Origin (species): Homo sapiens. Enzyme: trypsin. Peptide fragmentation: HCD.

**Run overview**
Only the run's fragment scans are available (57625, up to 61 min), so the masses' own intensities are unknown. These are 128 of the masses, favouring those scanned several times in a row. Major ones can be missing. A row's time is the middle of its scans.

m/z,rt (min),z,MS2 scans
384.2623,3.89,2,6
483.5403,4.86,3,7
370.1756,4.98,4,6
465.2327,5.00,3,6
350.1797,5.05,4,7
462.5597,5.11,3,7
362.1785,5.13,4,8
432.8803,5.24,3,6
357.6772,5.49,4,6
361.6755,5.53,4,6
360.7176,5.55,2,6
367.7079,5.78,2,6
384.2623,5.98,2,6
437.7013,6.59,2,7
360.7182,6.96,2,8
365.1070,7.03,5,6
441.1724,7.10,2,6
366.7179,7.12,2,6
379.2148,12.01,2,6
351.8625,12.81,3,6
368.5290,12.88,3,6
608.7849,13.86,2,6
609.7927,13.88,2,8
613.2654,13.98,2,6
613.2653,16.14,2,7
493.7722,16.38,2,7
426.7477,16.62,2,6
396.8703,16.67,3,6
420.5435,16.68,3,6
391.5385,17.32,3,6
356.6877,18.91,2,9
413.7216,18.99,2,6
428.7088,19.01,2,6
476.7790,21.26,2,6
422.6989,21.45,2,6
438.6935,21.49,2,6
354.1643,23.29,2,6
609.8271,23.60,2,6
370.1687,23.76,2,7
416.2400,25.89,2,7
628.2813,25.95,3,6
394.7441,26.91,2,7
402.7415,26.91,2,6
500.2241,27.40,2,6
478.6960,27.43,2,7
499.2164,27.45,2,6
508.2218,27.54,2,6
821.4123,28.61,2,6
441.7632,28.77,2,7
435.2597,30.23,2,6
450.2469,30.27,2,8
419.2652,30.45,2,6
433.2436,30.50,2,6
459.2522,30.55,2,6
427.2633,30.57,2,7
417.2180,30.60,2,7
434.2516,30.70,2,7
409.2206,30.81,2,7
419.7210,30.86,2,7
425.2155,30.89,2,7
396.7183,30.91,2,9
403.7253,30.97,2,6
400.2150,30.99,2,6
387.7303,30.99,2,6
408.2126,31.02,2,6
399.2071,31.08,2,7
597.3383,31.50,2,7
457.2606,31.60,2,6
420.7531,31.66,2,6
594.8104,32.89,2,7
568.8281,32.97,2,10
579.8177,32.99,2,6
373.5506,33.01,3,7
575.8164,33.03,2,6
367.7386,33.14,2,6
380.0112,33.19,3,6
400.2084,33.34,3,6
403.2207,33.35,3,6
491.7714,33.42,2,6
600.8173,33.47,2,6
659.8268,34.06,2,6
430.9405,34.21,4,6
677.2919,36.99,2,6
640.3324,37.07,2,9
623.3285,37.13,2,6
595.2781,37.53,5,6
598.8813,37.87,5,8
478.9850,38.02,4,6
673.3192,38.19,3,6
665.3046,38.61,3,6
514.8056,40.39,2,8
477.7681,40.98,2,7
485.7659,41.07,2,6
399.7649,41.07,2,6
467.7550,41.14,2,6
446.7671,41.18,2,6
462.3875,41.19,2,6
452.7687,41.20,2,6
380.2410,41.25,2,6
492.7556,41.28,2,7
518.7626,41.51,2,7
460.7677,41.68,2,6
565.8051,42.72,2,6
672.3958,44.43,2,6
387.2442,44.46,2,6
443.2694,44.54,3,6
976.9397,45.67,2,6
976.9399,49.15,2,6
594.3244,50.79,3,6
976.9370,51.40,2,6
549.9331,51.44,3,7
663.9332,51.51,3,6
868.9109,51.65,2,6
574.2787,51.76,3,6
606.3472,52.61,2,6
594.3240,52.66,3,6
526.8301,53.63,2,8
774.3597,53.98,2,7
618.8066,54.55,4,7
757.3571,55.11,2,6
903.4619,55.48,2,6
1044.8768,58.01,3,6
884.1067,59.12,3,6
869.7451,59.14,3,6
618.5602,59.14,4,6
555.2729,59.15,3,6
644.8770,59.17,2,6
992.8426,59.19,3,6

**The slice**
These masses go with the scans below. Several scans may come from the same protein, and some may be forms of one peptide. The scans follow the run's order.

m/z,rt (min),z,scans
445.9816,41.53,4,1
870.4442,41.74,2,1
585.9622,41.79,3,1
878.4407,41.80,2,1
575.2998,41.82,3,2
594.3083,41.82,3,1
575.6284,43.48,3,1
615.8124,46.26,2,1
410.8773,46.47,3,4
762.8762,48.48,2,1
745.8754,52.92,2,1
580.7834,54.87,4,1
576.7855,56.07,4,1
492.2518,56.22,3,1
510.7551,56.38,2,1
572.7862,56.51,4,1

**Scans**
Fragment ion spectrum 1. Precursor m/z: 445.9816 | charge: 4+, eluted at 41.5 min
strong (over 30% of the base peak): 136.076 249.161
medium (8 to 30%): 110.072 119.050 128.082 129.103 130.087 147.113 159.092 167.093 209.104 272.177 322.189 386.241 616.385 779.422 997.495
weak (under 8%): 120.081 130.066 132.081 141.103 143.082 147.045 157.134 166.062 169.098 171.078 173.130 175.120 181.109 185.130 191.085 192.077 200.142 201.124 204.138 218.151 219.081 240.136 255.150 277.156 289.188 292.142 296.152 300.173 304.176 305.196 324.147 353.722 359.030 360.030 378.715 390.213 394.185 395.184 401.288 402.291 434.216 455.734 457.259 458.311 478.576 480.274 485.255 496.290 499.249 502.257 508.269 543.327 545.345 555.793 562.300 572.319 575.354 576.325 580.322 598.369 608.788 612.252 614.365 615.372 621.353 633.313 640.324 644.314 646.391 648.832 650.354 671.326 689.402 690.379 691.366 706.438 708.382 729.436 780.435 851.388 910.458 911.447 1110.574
Call: YLAHWLSMAQH(+57.02)PAAK (prob. 90%)
Fragment matches:
147.113 → y1
218.151 → y2
289.188 → y3
386.241 → y4
580.322 → y5
708.382 → y6
779.422 → y7
390.213 → y7²⁺
910.458 → y8
455.734 → y8²⁺
997.495 → y9
499.249 → y9²⁺
1110.574 → y10
555.793 → y10²⁺
648.832 → y11²⁺
478.576 → y12³⁺
502.257 → y13³⁺
277.156 → b2
485.255 → b4
671.326 → b5
129.103 → y1-H2O
130.087 → y1-NH3
200.142 → y2-H2O
201.124 → y2-NH3
640.324 → y11-NH3²⁺
249.161 → a2
457.259 → a4
141.103 → int(PA-CO)
143.082 → int(AA)
157.134 → int(LA-CO)
169.098 → int(PA)
181.109 → int(AH-CO)
185.130 → int(LA)
191.085 → int(SM-CO)
209.104 → int(AH)
219.081 → int(SM)
240.136 → int(PAA)
272.177 → int(WL-CO)
292.142 → int(H(+57.02)P)
296.152 → int(HW-CO)
300.173 → int(WL)
322.189 → int(LAH)
324.147 → int(HW)
394.185 → int(AQH(+57.02))
395.184 → int(AHW)
434.216 → int(H(+57.02)PAA)
508.269 → int(LAHW)
110.072 → H immonium
136.076 → Y immonium
159.092 → W immonium

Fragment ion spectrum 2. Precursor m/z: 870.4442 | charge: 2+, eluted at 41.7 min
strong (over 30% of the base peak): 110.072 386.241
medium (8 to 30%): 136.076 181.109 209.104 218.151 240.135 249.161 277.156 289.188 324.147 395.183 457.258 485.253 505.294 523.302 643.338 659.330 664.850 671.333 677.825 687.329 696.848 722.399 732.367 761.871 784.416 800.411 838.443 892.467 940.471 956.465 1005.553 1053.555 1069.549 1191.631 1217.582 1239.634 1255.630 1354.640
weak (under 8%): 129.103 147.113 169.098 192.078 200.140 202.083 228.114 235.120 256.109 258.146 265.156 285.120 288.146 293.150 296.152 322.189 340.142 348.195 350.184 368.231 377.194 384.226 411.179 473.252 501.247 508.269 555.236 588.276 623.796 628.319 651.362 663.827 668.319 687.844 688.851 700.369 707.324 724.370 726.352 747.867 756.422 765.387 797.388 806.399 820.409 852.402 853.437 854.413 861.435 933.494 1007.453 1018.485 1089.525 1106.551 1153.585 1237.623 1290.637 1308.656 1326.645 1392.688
Compared with scan 1, this peptide measures about 41.02 Da lighter. The peaks in common include that scan's b2, b4, b5, y1, y2, y3 and y4. Shifted by that mass, divided by the ion's charge: scan 1's y9 to 956.465, y10 to 1069.549, y11²⁺ to 628.319.
Call: YLAHWLSM(+15.99)AQHPAAK (prob. 95%)
Fragment matches:
147.113 → y1
218.151 → y2
289.188 → y3
386.241 → y4
523.302 → y5
651.362 → y6
722.399 → y7
956.465 → y9
1069.549 → y10
1255.630 → y11
628.319 → y11²⁺
1392.688 → y12
696.848 → y12²⁺
732.367 → y13²⁺
277.156 → b2
348.195 → b3
485.253 → b4
671.333 → b5
784.416 → b6
1018.485 → b8
1089.525 → b9
1217.582 → b10
1354.640 → b11
677.825 → b11²⁺
726.352 → b12²⁺
761.871 → b13²⁺
797.388 → b14²⁺
129.103 → y1-H2O
200.140 → y2-H2O
368.231 → y4-H2O
852.402 → y8-NH3
892.467 → y9-CH4SO
1005.553 → y10-CH4SO
1191.631 → y11-CH4SO
1237.623 → y11-H2O
664.850 → y12-CH4SO²⁺
687.844 → y12-H2O²⁺
700.369 → y13-CH4SO²⁺
853.437 → b7-H2O
1153.585 → b10-CH4SO
1290.637 → b11-CH4SO
249.161 → a2
457.258 → a4
643.338 → a5
756.422 → a6
1326.645 → a11
838.443 → parent-CH4SO²⁺
861.435 → parent-H2O²⁺
169.098 → int(PA)
181.109 → int(AH-CO)
209.104 → int(AH)
235.120 → int(HP)
240.135 → int(PAA)
296.152 → int(HW-CO)
322.189 → int(LAH)
324.147 → int(HW)
377.194 → int(HPAA)
395.183 → int(AHW)
508.269 → int(LAHW)
110.072 → H immonium
136.076 → Y immonium

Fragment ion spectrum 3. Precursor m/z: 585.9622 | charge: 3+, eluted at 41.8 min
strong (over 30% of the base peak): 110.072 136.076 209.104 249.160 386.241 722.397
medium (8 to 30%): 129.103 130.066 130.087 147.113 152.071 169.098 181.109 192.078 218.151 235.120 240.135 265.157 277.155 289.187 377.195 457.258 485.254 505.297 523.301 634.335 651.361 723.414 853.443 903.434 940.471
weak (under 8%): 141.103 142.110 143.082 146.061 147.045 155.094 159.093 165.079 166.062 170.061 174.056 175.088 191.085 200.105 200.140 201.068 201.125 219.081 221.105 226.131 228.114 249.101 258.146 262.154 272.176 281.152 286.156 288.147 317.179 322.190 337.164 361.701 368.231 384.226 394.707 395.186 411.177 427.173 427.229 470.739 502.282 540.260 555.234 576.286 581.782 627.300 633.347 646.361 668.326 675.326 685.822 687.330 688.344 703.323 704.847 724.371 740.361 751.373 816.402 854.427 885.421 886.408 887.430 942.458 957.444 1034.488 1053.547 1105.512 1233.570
Compared with scan 1, the neutral mass is about 25.03 Da lighter. Recurring here: scan 1's b2, b4, y1, y2, y3 and y4.
Call: YLAHW(+31.99)LSMAQHPAAK (prob. 90%)
Fragment matches:
147.113 → y1
218.151 → y2
289.187 → y3
386.241 → y4
523.301 → y5
262.154 → y5²⁺
651.361 → y6
722.397 → y7
361.701 → y7²⁺
853.443 → y8
427.229 → y8²⁺
940.471 → y9
470.739 → y9²⁺
1053.547 → y10
704.847 → y12²⁺
740.361 → y13²⁺
277.155 → b2
485.254 → b4
703.323 → b5
816.402 → b6
903.434 → b7
1034.488 → b8
1105.512 → b9
1233.570 → b10
685.822 → b11²⁺
129.103 → y1-H2O
130.087 → y1-NH3
200.140 → y2-H2O
201.125 → y2-NH3
368.231 → y4-H2O
634.335 → y6-NH3
885.421 → b7-H2O
249.160 → a2
457.258 → a4
675.326 → a5
141.103 → int(PA-CO)
143.082 → int(AA)
169.098 → int(PA)
181.109 → int(AH-CO)
191.085 → int(SM-CO)
200.105 → int(AQ)
209.104 → int(AH)
219.081 → int(SM)
235.120 → int(HP)
240.135 → int(PAA)
322.190 → int(LAH)
337.164 → int(AQH)
377.195 → int(HPAA)
427.173 → int(AHW(+31.99))
540.260 → int(LAHW(+31.99))
110.072 → H immonium
136.076 → Y immonium
159.093 → W immonium

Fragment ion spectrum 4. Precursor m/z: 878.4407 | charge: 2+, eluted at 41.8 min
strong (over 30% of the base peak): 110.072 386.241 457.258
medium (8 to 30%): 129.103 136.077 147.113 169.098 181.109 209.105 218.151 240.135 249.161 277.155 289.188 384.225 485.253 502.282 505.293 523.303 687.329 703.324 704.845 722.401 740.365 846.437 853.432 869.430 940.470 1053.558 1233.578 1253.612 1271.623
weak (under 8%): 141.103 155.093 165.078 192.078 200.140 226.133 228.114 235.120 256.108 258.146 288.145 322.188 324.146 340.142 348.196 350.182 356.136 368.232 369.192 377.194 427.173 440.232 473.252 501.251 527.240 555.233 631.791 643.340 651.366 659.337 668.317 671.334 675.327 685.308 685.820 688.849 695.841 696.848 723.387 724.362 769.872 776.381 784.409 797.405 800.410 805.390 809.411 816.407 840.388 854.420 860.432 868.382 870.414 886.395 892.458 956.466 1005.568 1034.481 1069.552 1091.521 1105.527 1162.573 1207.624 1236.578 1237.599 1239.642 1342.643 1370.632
Same neutral mass as scan 3, at another charge and at about the same time. Recurring here: scan 3's y5, y6, y7, y8, y9, y10, y12²⁺ and y13²⁺.
Call: YLAHW(+31.99)LSMAQHPAAK (prob. 90%)
Fragment matches:
147.113 → y1
218.151 → y2
289.188 → y3
386.241 → y4
523.303 → y5
651.366 → y6
722.401 → y7
853.432 → y8
940.470 → y9
1053.558 → y10
1271.623 → y11
704.845 → y12²⁺
740.365 → y13²⁺
277.155 → b2
348.196 → b3
485.253 → b4
703.324 → b5
816.407 → b6
1034.481 → b8
1105.527 → b9
1233.578 → b10
1370.632 → b11
685.820 → b11²⁺
769.872 → b13²⁺
805.390 → b14²⁺
129.103 → y1-H2O
200.140 → y2-H2O
368.232 → y4-H2O
1253.612 → y11-H2O
695.841 → y12-H2O²⁺
685.308 → b5-H2O
249.161 → a2
457.258 → a4
675.327 → a5
1342.643 → a11
869.430 → parent-H2O²⁺
141.103 → int(PA-CO)
169.098 → int(PA)
181.109 → int(AH-CO)
209.105 → int(AH)
235.120 → int(HP)
240.135 → int(PAA)
322.188 → int(LAH)
356.136 → int(HW(+31.99))
377.194 → int(HPAA)
427.173 → int(AHW(+31.99))
110.072 → H immonium
136.077 → Y immonium

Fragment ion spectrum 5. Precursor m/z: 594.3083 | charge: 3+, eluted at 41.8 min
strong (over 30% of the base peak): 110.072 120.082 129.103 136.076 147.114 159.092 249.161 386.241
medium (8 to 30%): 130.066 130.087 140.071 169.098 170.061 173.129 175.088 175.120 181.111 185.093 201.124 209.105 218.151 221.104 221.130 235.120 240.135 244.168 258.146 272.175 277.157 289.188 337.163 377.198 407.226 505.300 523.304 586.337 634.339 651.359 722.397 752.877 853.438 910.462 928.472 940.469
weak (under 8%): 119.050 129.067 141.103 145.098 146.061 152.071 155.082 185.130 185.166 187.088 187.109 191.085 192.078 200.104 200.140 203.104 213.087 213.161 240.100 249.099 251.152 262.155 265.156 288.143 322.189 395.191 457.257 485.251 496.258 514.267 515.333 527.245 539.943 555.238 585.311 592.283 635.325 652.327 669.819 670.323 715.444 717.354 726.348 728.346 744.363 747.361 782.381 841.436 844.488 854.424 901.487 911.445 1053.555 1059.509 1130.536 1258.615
The same neutral mass as scan 1, in a different charge state and at about the same time. A modification may sit on another residue here, which would move the fragments between the two sites. Recurring here: that scan's b2, y1, y2, y3 and y4.
Call: YLAH(+57.02)WLSMAQHPAAK (prob. 65%) or something unlisted (prob. 35%)
Fragment matches:
147.114 → y1
218.151 → y2
289.188 → y3
145.098 → y3²⁺
386.241 → y4
523.304 → y5
262.155 → y5²⁺
651.359 → y6
722.397 → y7
853.438 → y8
940.469 → y9
1053.555 → y10
717.354 → y12²⁺
752.877 → y13²⁺
277.157 → b2
728.346 → b5
841.436 → b6
928.472 → b7
1059.509 → b8
1130.536 → b9
1258.615 → b10
782.381 → b13²⁺
129.103 → y1-H2O
130.087 → y1-NH3
200.140 → y2-H2O
201.124 → y2-NH3
634.339 → y6-NH3
744.363 → y13-NH3²⁺
910.462 → b7-H2O
249.161 → a2
141.103 → int(PA-CO)
169.098 → int(PA)
185.130 → int(LA)
200.104 → int(AQ)
235.120 → int(HP)
240.135 → int(PAA)
337.163 → int(AQH)
110.072 → H immonium
136.076 → Y immonium
159.092 → W immonium

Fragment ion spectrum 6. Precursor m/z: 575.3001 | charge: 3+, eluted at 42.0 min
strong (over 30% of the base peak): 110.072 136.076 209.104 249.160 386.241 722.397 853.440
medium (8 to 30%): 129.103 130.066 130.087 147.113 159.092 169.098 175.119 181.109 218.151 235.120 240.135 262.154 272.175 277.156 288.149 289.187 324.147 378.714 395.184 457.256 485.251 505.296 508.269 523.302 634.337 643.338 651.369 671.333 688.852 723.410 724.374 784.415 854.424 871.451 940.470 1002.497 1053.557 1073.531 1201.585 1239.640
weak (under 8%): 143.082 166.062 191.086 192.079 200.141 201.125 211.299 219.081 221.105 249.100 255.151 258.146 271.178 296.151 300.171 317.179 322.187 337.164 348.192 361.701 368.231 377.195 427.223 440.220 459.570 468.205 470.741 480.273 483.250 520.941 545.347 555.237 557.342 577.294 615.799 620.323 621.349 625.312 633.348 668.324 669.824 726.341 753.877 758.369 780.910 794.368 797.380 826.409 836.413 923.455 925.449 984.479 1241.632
Against scan 1, this peptide measures about 57.02 Da lighter. The peaks in common include that scan's b2, b4, b5, y1, y2, y3 and y4. Moved by the same mass, divided by the ion's charge: scan 1's y5 to 523.302, y6 to 651.369, y7 to 722.397, y7²⁺ to 361.701, y8 to 853.440.
Call: YLAHWLSMAQHPAAK (prob. 99%)
Fragment matches:
147.113 → y1
218.151 → y2
289.187 → y3
386.241 → y4
523.302 → y5
262.154 → y5²⁺
651.369 → y6
722.397 → y7
361.701 → y7²⁺
853.440 → y8
427.223 → y8²⁺
940.470 → y9
470.741 → y9²⁺
1053.557 → y10
1239.640 → y11
620.323 → y11²⁺
688.852 → y12²⁺
459.570 → y12³⁺
724.374 → y13²⁺
483.250 → y13³⁺
780.910 → y14²⁺
520.941 → y14³⁺
277.156 → b2
348.192 → b3
485.251 → b4
671.333 → b5
784.415 → b6
871.451 → b7
1002.497 → b8
1073.531 → b9
1201.585 → b10
669.824 → b11²⁺
753.877 → b13²⁺
129.103 → y1-H2O
130.087 → y1-NH3
200.141 → y2-H2O
201.125 → y2-NH3
271.178 → y3-H2O
368.231 → y4-H2O
634.337 → y6-NH3
836.413 → y8-NH3
923.455 → y9-NH3
984.479 → b8-H2O
249.160 → a2
457.256 → a4
643.338 → a5
143.082 → int(AA)
169.098 → int(PA)
181.109 → int(AH-CO)
191.086 → int(SM-CO)
209.104 → int(AH)
219.081 → int(SM)
235.120 → int(HP)
240.135 → int(PAA)
272.175 → int(WL-CO)
296.151 → int(HW-CO)
300.171 → int(WL)
322.187 → int(LAH)
324.147 → int(HW)
337.164 → int(AQH)
377.195 → int(HPAA)
395.184 → int(AHW)
468.205 → int(MAQH)
508.269 → int(LAHW)
110.072 → H immonium
136.076 → Y immonium
159.092 → W immonium

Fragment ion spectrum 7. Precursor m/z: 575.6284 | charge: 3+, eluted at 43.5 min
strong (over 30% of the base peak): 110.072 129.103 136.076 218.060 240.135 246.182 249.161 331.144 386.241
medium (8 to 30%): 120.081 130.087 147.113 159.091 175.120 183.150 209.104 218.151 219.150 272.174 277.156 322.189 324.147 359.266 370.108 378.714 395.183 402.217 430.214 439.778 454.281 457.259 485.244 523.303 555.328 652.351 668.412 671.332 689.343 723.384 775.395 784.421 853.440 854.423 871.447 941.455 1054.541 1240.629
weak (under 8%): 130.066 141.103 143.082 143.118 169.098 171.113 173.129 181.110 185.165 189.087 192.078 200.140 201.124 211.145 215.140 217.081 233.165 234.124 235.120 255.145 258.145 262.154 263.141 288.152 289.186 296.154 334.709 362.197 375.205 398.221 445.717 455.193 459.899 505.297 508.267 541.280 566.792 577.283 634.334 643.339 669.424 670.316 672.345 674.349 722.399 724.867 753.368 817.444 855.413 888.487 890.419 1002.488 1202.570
Against scan 6, this peptide measures about 0.98 Da heavier. Recurring here: that scan's b7, b8, y1, y2, y3, y4, y5 and y5²⁺. Shifted by that mass, divided by the ion's charge: that scan's b10 to 1202.570, b11²⁺ to 670.316, y6 to 652.351, y7 to 723.384, y7²⁺ to 362.197.
Call: YLAHWLSMAQ(+0.98)HPAAK (prob. 99%)
Fragment matches:
147.113 → y1
218.151 → y2
289.186 → y3
386.241 → y4
523.303 → y5
262.154 → y5²⁺
652.351 → y6
723.384 → y7
362.197 → y7²⁺
854.423 → y8
941.455 → y9
1054.541 → y10
1240.629 → y11
689.343 → y12²⁺
459.899 → y12³⁺
724.867 → y13²⁺
277.156 → b2
485.244 → b4
671.332 → b5
784.421 → b6
871.447 → b7
1002.488 → b8
1202.570 → b10
670.316 → b11²⁺
129.103 → y1-H2O
130.087 → y1-NH3
200.140 → y2-H2O
201.124 → y2-NH3
234.124 → b4-H2O²⁺
853.440 → b7-H2O
249.161 → a2
457.259 → a4
643.339 → a5
240.135 → int(PAA)
322.189 → int(LAH)
395.183 → int(AHW)
508.267 → int(LAHW)
110.072 → H immonium
136.076 → Y immonium
159.091 → W immonium

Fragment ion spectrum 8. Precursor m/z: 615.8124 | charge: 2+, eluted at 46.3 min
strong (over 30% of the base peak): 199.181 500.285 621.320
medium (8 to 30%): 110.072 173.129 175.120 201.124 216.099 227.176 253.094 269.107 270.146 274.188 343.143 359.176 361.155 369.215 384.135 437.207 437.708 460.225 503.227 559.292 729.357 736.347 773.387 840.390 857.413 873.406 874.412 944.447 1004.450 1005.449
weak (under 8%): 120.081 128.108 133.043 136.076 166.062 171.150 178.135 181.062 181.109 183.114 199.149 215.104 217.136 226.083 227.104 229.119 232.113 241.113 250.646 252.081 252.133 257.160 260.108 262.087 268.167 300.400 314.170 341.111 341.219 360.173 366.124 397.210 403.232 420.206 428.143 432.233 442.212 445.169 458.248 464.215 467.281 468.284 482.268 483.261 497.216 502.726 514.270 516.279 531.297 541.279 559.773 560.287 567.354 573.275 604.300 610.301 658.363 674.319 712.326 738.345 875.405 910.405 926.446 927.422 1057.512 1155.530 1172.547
Call: IIMHDPFAMR (prob. 99%)
Fragment matches:
175.120 → y1
621.320 → y5
736.347 → y6
873.406 → y7
437.207 → y7²⁺
1004.450 → y8
502.726 → y8²⁺
227.176 → b2
610.301 → b5
360.173 → y3-NH3
199.181 → a2
384.135 → int(MHD)
497.216 → int(IMHD)
110.072 → H immonium
120.081 → F immonium

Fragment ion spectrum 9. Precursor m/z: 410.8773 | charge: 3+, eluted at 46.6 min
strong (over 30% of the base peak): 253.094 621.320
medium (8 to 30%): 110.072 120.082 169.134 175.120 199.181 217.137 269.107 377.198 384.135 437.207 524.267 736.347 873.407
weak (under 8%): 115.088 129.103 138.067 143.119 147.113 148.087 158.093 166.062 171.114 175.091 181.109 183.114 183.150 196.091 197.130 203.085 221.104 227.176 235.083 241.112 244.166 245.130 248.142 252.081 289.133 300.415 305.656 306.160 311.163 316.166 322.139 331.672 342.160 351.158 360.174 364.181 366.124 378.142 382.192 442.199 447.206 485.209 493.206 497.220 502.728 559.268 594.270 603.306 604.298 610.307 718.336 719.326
Same neutral mass as scan 8, in a different charge state and at about the same time. Shared peaks include scan 8's b2, b5, y1, y5, y6, y7, y7²⁺ and y8²⁺.
Call: IIMHDPFAMR (prob. 99%)
Fragment matches:
175.120 → y1
306.160 → y2
377.198 → y3
524.267 → y4
621.320 → y5
311.163 → y5²⁺
736.347 → y6
873.407 → y7
437.207 → y7²⁺
502.728 → y8²⁺
559.268 → y9²⁺
227.176 → b2
248.142 → b4²⁺
610.307 → b5
305.656 → b5²⁺
158.093 → y1-NH3
289.133 → y2-NH3
360.174 → y3-NH3
604.298 → y5-NH3
718.336 → y6-H2O
719.326 → y6-NH3
199.181 → a2
175.091 → int(AM-CO)
203.085 → int(AM)
241.112 → int(MH-CO)
245.130 → int(PF)
253.094 → int(HD)
269.107 → int(MH)
316.166 → int(PFA)
382.192 → int(IMH)
384.135 → int(MHD)
447.206 → int(PFAM)
497.220 → int(IMHD)
110.072 → H immonium
120.082 → F immonium

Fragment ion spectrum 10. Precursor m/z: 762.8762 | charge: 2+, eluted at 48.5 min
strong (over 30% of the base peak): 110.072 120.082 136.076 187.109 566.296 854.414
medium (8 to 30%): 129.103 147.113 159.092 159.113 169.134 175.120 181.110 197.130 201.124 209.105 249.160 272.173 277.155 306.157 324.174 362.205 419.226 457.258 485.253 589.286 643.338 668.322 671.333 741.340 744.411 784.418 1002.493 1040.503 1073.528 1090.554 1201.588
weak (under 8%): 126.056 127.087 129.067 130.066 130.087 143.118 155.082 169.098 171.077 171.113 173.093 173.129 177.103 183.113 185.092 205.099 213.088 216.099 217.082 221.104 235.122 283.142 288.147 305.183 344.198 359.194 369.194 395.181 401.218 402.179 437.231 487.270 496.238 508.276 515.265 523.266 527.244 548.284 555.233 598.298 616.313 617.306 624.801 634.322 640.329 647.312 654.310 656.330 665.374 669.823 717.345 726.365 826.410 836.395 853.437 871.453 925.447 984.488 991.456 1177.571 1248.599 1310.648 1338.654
Compared with scan 6, the neutral mass is about 199.14 Da lighter. The peaks in common include scan 6's b4, b5, b6, b7, b8, b9, b10 and b11²⁺. Moved by the same mass, divided by the ion's charge: scan 6's y7 to 523.266 (y5 here), y8 to 654.310 (y6 here), y9 to 741.340 (y7 here), y11 to 1040.503 (y9 here), y12²⁺ to 589.286 (y10²⁺ here).
Call: YLAHWLSMAQHPA (prob. 99%)
Fragment matches:
187.109 → y2
523.266 → y5
654.310 → y6
741.340 → y7
1040.503 → y9
1177.571 → y10
589.286 → y10²⁺
1248.599 → y11
624.801 → y11²⁺
277.155 → b2
485.253 → b4
671.333 → b5
784.418 → b6
871.453 → b7
1002.493 → b8
1073.528 → b9
1201.588 → b10
1338.654 → b11
669.823 → b11²⁺
169.098 → y2-H2O
306.157 → y3-H2O
853.437 → b7-H2O
984.488 → b8-H2O
249.160 → a2
457.258 → a4
643.338 → a5
1310.648 → a11
173.129 → int(LS-CO)
181.110 → int(AH-CO)
183.113 → int(LS-H2O)
201.124 → int(LS)
209.105 → int(AH)
235.122 → int(HP)
395.181 → int(AHW)
437.231 → int(HWL)
110.072 → H immonium
136.076 → Y immonium
159.092 → W immonium

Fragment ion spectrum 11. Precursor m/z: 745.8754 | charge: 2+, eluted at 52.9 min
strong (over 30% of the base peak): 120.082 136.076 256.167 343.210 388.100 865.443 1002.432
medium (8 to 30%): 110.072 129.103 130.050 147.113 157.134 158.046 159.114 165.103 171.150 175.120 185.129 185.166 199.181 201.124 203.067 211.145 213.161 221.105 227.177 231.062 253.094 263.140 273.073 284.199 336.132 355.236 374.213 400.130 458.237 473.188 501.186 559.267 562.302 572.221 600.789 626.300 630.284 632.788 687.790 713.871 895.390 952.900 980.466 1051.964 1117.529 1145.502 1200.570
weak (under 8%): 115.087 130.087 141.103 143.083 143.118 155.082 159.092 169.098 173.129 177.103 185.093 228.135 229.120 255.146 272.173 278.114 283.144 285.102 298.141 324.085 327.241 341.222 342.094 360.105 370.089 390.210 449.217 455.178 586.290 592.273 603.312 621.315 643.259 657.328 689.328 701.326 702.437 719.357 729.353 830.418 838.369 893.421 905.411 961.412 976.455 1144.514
Against scan 9, the neutral mass is about 260.13 Da heavier. Recurring here: scan 9's b2. Shifted by that mass, divided by the ion's charge: scan 9's y8²⁺ to 632.788 (y10²⁺ here), y9²⁺ to 689.328 (y11²⁺ here).
Call: IIM(+15.99)HDPFAMRPF (prob. 99%)
Fragment matches:
263.140 → y2
621.315 → y5
865.443 → y7
980.466 → y8
1117.529 → y9
559.267 → y9²⁺
632.788 → y10²⁺
689.328 → y11²⁺
227.177 → b2
374.213 → b3
626.300 → b5
1200.570 → y10-CH4SO
600.789 → y10-CH4SO²⁺
657.328 → y11-CH4SO²⁺
562.302 → b5-CH4SO
199.181 → a2
713.871 → parent-CH4SO²⁺
400.130 → int(M(+15.99)HD)
603.312 → int(PFAMR)
110.072 → H immonium
120.082 → F immonium

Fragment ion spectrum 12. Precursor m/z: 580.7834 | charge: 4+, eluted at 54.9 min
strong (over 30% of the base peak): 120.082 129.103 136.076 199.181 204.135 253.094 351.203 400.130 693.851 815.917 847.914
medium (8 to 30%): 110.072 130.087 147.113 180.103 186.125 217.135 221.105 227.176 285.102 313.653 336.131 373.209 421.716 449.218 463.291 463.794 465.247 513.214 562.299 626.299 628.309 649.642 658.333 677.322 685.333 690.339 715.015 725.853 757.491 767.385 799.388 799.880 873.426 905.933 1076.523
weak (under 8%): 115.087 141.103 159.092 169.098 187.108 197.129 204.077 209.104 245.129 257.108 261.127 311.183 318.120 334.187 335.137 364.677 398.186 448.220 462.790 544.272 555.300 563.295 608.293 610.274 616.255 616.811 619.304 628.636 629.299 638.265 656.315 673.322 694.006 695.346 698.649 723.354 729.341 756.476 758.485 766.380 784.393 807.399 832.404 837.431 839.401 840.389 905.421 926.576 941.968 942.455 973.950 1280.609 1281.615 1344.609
Against scan 11, the neutral mass is about 829.37 Da heavier. Recurring here: that scan's b2 and b5. Shifted by that mass, divided by the ion's charge: that scan's y9²⁺ to 973.950 (y16²⁺ here).
Call: IIM(+15.99)HDPFAM(+15.99)RPFFGYNFGK (prob. 99%)
Fragment matches:
147.113 → y1
204.135 → y2
351.203 → y3
465.247 → y4
628.309 → y5
685.333 → y6
832.404 → y7
1076.523 → y9
616.811 → y10²⁺
690.339 → y11²⁺
725.853 → y12²⁺
799.388 → y13²⁺
847.914 → y14²⁺
905.421 → y15²⁺
973.950 → y16²⁺
649.642 → y16³⁺
698.649 → y17³⁺
227.176 → b2
626.299 → b5
313.653 → b5²⁺
723.354 → b6
129.103 → y1-H2O
130.087 → y1-NH3
186.125 → y2-H2O
187.108 → y2-NH3
448.220 → y4-NH3
658.333 → y11-CH4SO²⁺
693.851 → y12-CH4SO²⁺
767.385 → y13-CH4SO²⁺
815.917 → y14-CH4SO²⁺
839.401 → y14-NH3²⁺
873.426 → y15-CH4SO²⁺
562.299 → b5-CH4SO
608.293 → b5-H2O
199.181 → a2
217.135 → int(PF-CO)
245.129 → int(PF)
253.094 → int(HD)
257.108 → int(M(+15.99)H-CO)
261.127 → int(IM(+15.99))
285.102 → int(M(+15.99)H)
335.137 → int(GYN)
398.186 → int(IM(+15.99)H)
400.130 → int(M(+15.99)HD)
449.218 → int(PFFG)
513.214 → int(IM(+15.99)HD)
619.304 → int(PFAM(+15.99)R)
110.072 → H immonium
120.082 → F immonium
136.076 → Y immonium

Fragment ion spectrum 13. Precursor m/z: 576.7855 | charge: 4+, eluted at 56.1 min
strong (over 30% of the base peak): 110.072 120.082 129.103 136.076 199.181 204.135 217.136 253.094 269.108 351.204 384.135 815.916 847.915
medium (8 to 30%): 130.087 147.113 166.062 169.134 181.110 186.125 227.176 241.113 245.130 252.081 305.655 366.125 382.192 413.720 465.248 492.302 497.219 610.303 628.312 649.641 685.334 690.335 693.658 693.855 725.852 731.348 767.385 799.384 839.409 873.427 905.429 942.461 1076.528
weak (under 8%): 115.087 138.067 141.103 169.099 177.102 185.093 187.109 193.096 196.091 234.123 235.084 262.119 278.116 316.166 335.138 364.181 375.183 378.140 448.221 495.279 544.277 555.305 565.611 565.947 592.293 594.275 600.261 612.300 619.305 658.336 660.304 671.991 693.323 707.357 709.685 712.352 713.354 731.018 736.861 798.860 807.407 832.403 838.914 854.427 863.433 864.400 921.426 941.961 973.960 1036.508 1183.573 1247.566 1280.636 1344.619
Compared with scan 12, the neutral mass is about 15.99 Da lighter. Shared peaks include that scan's y9, y11²⁺, y12²⁺, y13²⁺, y14²⁺, y15²⁺, y16²⁺ and y16³⁺. Moved by the same mass, divided by the ion's charge: scan 12's b5 to 610.303, b5²⁺ to 305.655, b6 to 707.357, y17³⁺ to 693.323.
Call: IIMHDPFAM(+15.99)RPFFGYNFGK (prob. 99%)
Fragment matches:
147.113 → y1
204.135 → y2
351.204 → y3
465.248 → y4
628.312 → y5
685.334 → y6
832.403 → y7
1076.528 → y9
690.335 → y11²⁺
725.852 → y12²⁺
799.384 → y13²⁺
847.915 → y14²⁺
565.611 → y14³⁺
905.429 → y15²⁺
973.960 → y16²⁺
649.641 → y16³⁺
693.323 → y17³⁺
731.018 → y18³⁺
227.176 → b2
495.279 → b4
610.303 → b5
305.655 → b5²⁺
707.357 → b6
854.427 → b7
736.861 → b12²⁺
838.914 → b14²⁺
129.103 → y1-H2O
130.087 → y1-NH3
186.125 → y2-H2O
187.109 → y2-NH3
448.221 → y4-NH3
658.336 → y11-CH4SO²⁺
693.855 → y12-CH4SO²⁺
767.385 → y13-CH4SO²⁺
815.916 → y14-CH4SO²⁺
839.409 → y14-NH3²⁺
873.427 → y15-CH4SO²⁺
941.961 → y16-CH4SO²⁺
592.293 → b5-H2O
199.181 → a2
217.136 → int(PF-CO)
234.123 → int(NF-CO)
241.113 → int(MH-CO)
245.130 → int(PF)
253.094 → int(HD)
262.119 → int(NF)
269.108 → int(MH)
278.116 → int(YN)
316.166 → int(PFA)
335.138 → int(GYN)
375.183 → int(AM(+15.99)R)
382.192 → int(IMH)
384.135 → int(MHD)
497.219 → int(IMHD)
619.305 → int(PFAM(+15.99)R)
110.072 → H immonium
120.082 → F immonium
136.076 → Y immonium
565.947 → y14³⁺+i
693.658 → y17³⁺+i
731.348 → y18³⁺+i
942.461 → y16-CH4SO²⁺+i

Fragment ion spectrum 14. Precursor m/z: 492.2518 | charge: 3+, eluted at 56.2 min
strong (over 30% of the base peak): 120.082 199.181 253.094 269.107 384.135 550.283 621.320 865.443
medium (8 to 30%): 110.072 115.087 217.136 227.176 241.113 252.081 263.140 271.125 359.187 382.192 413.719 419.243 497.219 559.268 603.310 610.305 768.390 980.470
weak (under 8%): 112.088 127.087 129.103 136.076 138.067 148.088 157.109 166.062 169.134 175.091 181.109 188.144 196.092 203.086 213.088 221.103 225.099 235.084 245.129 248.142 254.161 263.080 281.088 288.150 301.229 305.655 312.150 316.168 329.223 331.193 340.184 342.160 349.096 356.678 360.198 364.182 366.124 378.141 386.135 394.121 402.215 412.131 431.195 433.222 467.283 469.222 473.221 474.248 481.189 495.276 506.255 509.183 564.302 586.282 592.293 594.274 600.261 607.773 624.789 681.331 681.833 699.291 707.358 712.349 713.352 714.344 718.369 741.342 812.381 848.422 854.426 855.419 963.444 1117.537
Against scan 11, this peptide measures about 16.00 Da lighter. Shared peaks include that scan's b2, y2, y5, y7, y8, y9 and y9²⁺. Moved by the same mass, divided by the ion's charge: that scan's b5 to 610.305, y10²⁺ to 624.789, y11²⁺ to 681.331.
Call: IIMHDPFAMRPF (prob. 99%)
Fragment matches:
263.140 → y2
419.243 → y3
550.283 → y4
621.320 → y5
768.390 → y6
865.443 → y7
433.222 → y7²⁺
980.470 → y8
1117.537 → y9
559.268 → y9²⁺
624.789 → y10²⁺
681.331 → y11²⁺
227.176 → b2
495.276 → b4
248.142 → b4²⁺
610.305 → b5
305.655 → b5²⁺
707.358 → b6
854.426 → b7
245.129 → y2-H2O
402.215 → y3-NH3
848.422 → y7-NH3
963.444 → y8-NH3
592.293 → b5-H2O
199.181 → a2
467.283 → a4
175.091 → int(AM-CO)
203.086 → int(AM)
213.088 → int(DP)
225.099 → int(HD-CO)
241.113 → int(MH-CO)
253.094 → int(HD)
254.161 → int(RP)
269.107 → int(MH)
288.150 → int(MR)
316.168 → int(PFA)
359.187 → int(AMR)
382.192 → int(IMH)
384.135 → int(MHD)
431.195 → int(DPFA)
481.189 → int(MHDP)
497.219 → int(IMHD)
506.255 → int(FAMR)
603.310 → int(PFAMR)
110.072 → H immonium
112.088 → R-NH3 immonium
120.082 → F immonium
681.833 → y11²⁺+i

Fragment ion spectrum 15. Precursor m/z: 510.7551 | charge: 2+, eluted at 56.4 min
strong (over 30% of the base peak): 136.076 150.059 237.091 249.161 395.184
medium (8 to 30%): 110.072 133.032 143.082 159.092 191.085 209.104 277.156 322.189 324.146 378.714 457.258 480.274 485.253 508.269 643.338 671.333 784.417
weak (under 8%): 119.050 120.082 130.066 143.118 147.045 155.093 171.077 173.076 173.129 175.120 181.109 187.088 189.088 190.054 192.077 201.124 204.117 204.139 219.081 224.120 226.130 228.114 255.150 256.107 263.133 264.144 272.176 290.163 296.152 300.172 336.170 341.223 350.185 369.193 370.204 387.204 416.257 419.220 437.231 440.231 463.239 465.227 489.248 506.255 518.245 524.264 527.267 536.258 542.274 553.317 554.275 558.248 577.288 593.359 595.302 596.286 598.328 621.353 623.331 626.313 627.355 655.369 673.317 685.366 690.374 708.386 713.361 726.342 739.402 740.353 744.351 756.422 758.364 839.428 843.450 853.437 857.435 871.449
Compared with scan 10, the neutral mass is about 504.24 Da lighter. The peaks in common include scan 10's b2, b4, b5, b6 and b7. Shifted by that mass: scan 10's y7 to 237.091 (y2 here), y9 to 536.258 (y4 here), y10 to 673.317 (y5 here), y11 to 744.351 (y6 here).
Call: YLAHWLSM (prob. 99%)
Fragment matches:
150.059 → y1
237.091 → y2
536.258 → y4
673.317 → y5
744.351 → y6
857.435 → y7
277.156 → b2
485.253 → b4
671.333 → b5
336.170 → b5²⁺
784.417 → b6
871.449 → b7
219.081 → y2-H2O
518.245 → y4-H2O
726.342 → y6-H2O
839.428 → y7-H2O
853.437 → b7-H2O
249.161 → a2
457.258 → a4
643.338 → a5
756.422 → a6
843.450 → a7
173.129 → int(LS-CO)
181.109 → int(AH-CO)
201.124 → int(LS)
209.104 → int(AH)
272.176 → int(WL-CO)
296.152 → int(HW-CO)
300.172 → int(WL)
322.189 → int(LAH)
324.146 → int(HW)
369.193 → int(WLS-H2O)
387.204 → int(WLS)
395.184 → int(AHW)
437.231 → int(HWL)
508.269 → int(LAHW)
524.264 → int(HWLS)
110.072 → H immonium
136.076 → Y immonium
159.092 → W immonium

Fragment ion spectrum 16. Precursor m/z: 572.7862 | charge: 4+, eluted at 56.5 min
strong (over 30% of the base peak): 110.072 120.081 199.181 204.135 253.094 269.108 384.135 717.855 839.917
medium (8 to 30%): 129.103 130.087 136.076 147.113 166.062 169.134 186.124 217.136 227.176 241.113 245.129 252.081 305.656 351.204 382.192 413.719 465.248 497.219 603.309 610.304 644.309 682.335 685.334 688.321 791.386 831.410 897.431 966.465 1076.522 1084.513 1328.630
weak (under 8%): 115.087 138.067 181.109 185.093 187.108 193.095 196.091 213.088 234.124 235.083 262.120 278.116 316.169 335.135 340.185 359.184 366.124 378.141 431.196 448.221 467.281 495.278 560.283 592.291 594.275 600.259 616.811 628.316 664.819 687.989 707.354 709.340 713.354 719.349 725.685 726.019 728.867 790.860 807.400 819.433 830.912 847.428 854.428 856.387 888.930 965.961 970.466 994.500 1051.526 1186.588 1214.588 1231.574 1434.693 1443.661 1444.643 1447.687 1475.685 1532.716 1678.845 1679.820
Compared with scan 13, this peptide measures about 16.00 Da lighter. The peaks in common include scan 13's b7, y1, y2, y3, y4, y5, y6 and y9. Shifted by that mass, divided by the ion's charge: scan 13's b12²⁺ to 728.867, b14²⁺ to 830.912, y11²⁺ to 682.335, y12²⁺ to 717.855, y13²⁺ to 791.386.
Call: IIMHDPFAMRPFFGYNFGK (prob. 99%)
Fragment matches:
147.113 → y1
204.135 → y2
351.204 → y3
465.248 → y4
628.316 → y5
685.334 → y6
1076.522 → y9
616.811 → y10²⁺
682.335 → y11²⁺
1434.693 → y12
717.855 → y12²⁺
791.386 → y13²⁺
839.917 → y14²⁺
560.283 → y14³⁺
897.431 → y15²⁺
965.961 → y16²⁺
644.309 → y16³⁺
687.989 → y17³⁺
725.685 → y18³⁺
227.176 → b2
495.278 → b4
610.304 → b5
305.656 → b5²⁺
707.354 → b6
854.428 → b7
728.867 → b12²⁺
830.912 → b14²⁺
129.103 → y1-H2O
130.087 → y1-NH3
186.124 → y2-H2O
187.108 → y2-NH3
448.221 → y4-NH3
709.340 → y12-NH3²⁺
831.410 → y14-NH3²⁺
592.291 → b5-H2O
199.181 → a2
467.281 → a4
185.093 → int(DP-CO)
213.088 → int(DP)
217.136 → int(PF-CO)
234.124 → int(NF-CO)
241.113 → int(MH-CO)
245.129 → int(PF)
253.094 → int(HD)
262.120 → int(NF)
269.108 → int(MH)
278.116 → int(YN)
316.169 → int(PFA)
335.135 → int(GYN)
359.184 → int(AMR)
382.192 → int(IMH)
384.135 → int(MHD)
431.196 → int(DPFA)
497.219 → int(IMHD)
603.309 → int(PFAMR)
110.072 → H immonium
120.081 → F immonium
136.076 → Y immonium
688.321 → y17³⁺+i
726.019 → y18³⁺+i
966.465 → y16²⁺+i

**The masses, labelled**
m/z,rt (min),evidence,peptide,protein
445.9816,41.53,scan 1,YLAHWLSMAQH(+57.02)PAAK,PCK1
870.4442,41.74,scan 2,YLAHWLSM(+15.99)AQHPAAK,PCK1
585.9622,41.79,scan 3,YLAHW(+31.99)LSMAQHPAAK,PCK1
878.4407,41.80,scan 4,YLAHW(+31.99)LSMAQHPAAK,PCK1
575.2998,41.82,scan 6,YLAHWLSMAQHPAAK,PCK1
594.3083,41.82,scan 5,YLAH(+57.02)WLSMAQHPAAK (uncertain),"PCK1, if the peptide is right"
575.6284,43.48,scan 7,YLAHWLSMAQ(+0.98)HPAAK,PCK1
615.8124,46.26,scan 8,IIMHDPFAMR,PCK1 (or a close relative)
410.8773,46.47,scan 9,IIMHDPFAMR,PCK1 (or a close relative)
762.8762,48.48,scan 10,YLAHWLSMAQHPA,PCK1
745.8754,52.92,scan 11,IIM(+15.99)HDPFAMRPF,PCK1 (or a close relative)
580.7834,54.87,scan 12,IIM(+15.99)HDPFAM(+15.99)RPFFGYNFGK,PCK1
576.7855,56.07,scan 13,IIMHDPFAM(+15.99)RPFFGYNFGK,PCK1
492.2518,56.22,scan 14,IIMHDPFAMRPF,PCK1 (or a close relative)
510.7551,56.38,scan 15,YLAHWLSM,PCK1
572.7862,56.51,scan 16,IIMHDPFAMRPFFGYNFGK,PCK1

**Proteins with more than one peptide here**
- Scans 1, 2, 3, 4, 6, 7, 8, 9, 10, 11, 12, 13, 14, 15 and 16: 6 peptides of Phosphoenolpyruvate carboxykinase, cytosolic [GTP] (PCK1, P35558). These scans cover residues 474-507 of its 622 residues. 2 of the peptides could also come from a close relative. Scan 5 may belong here too.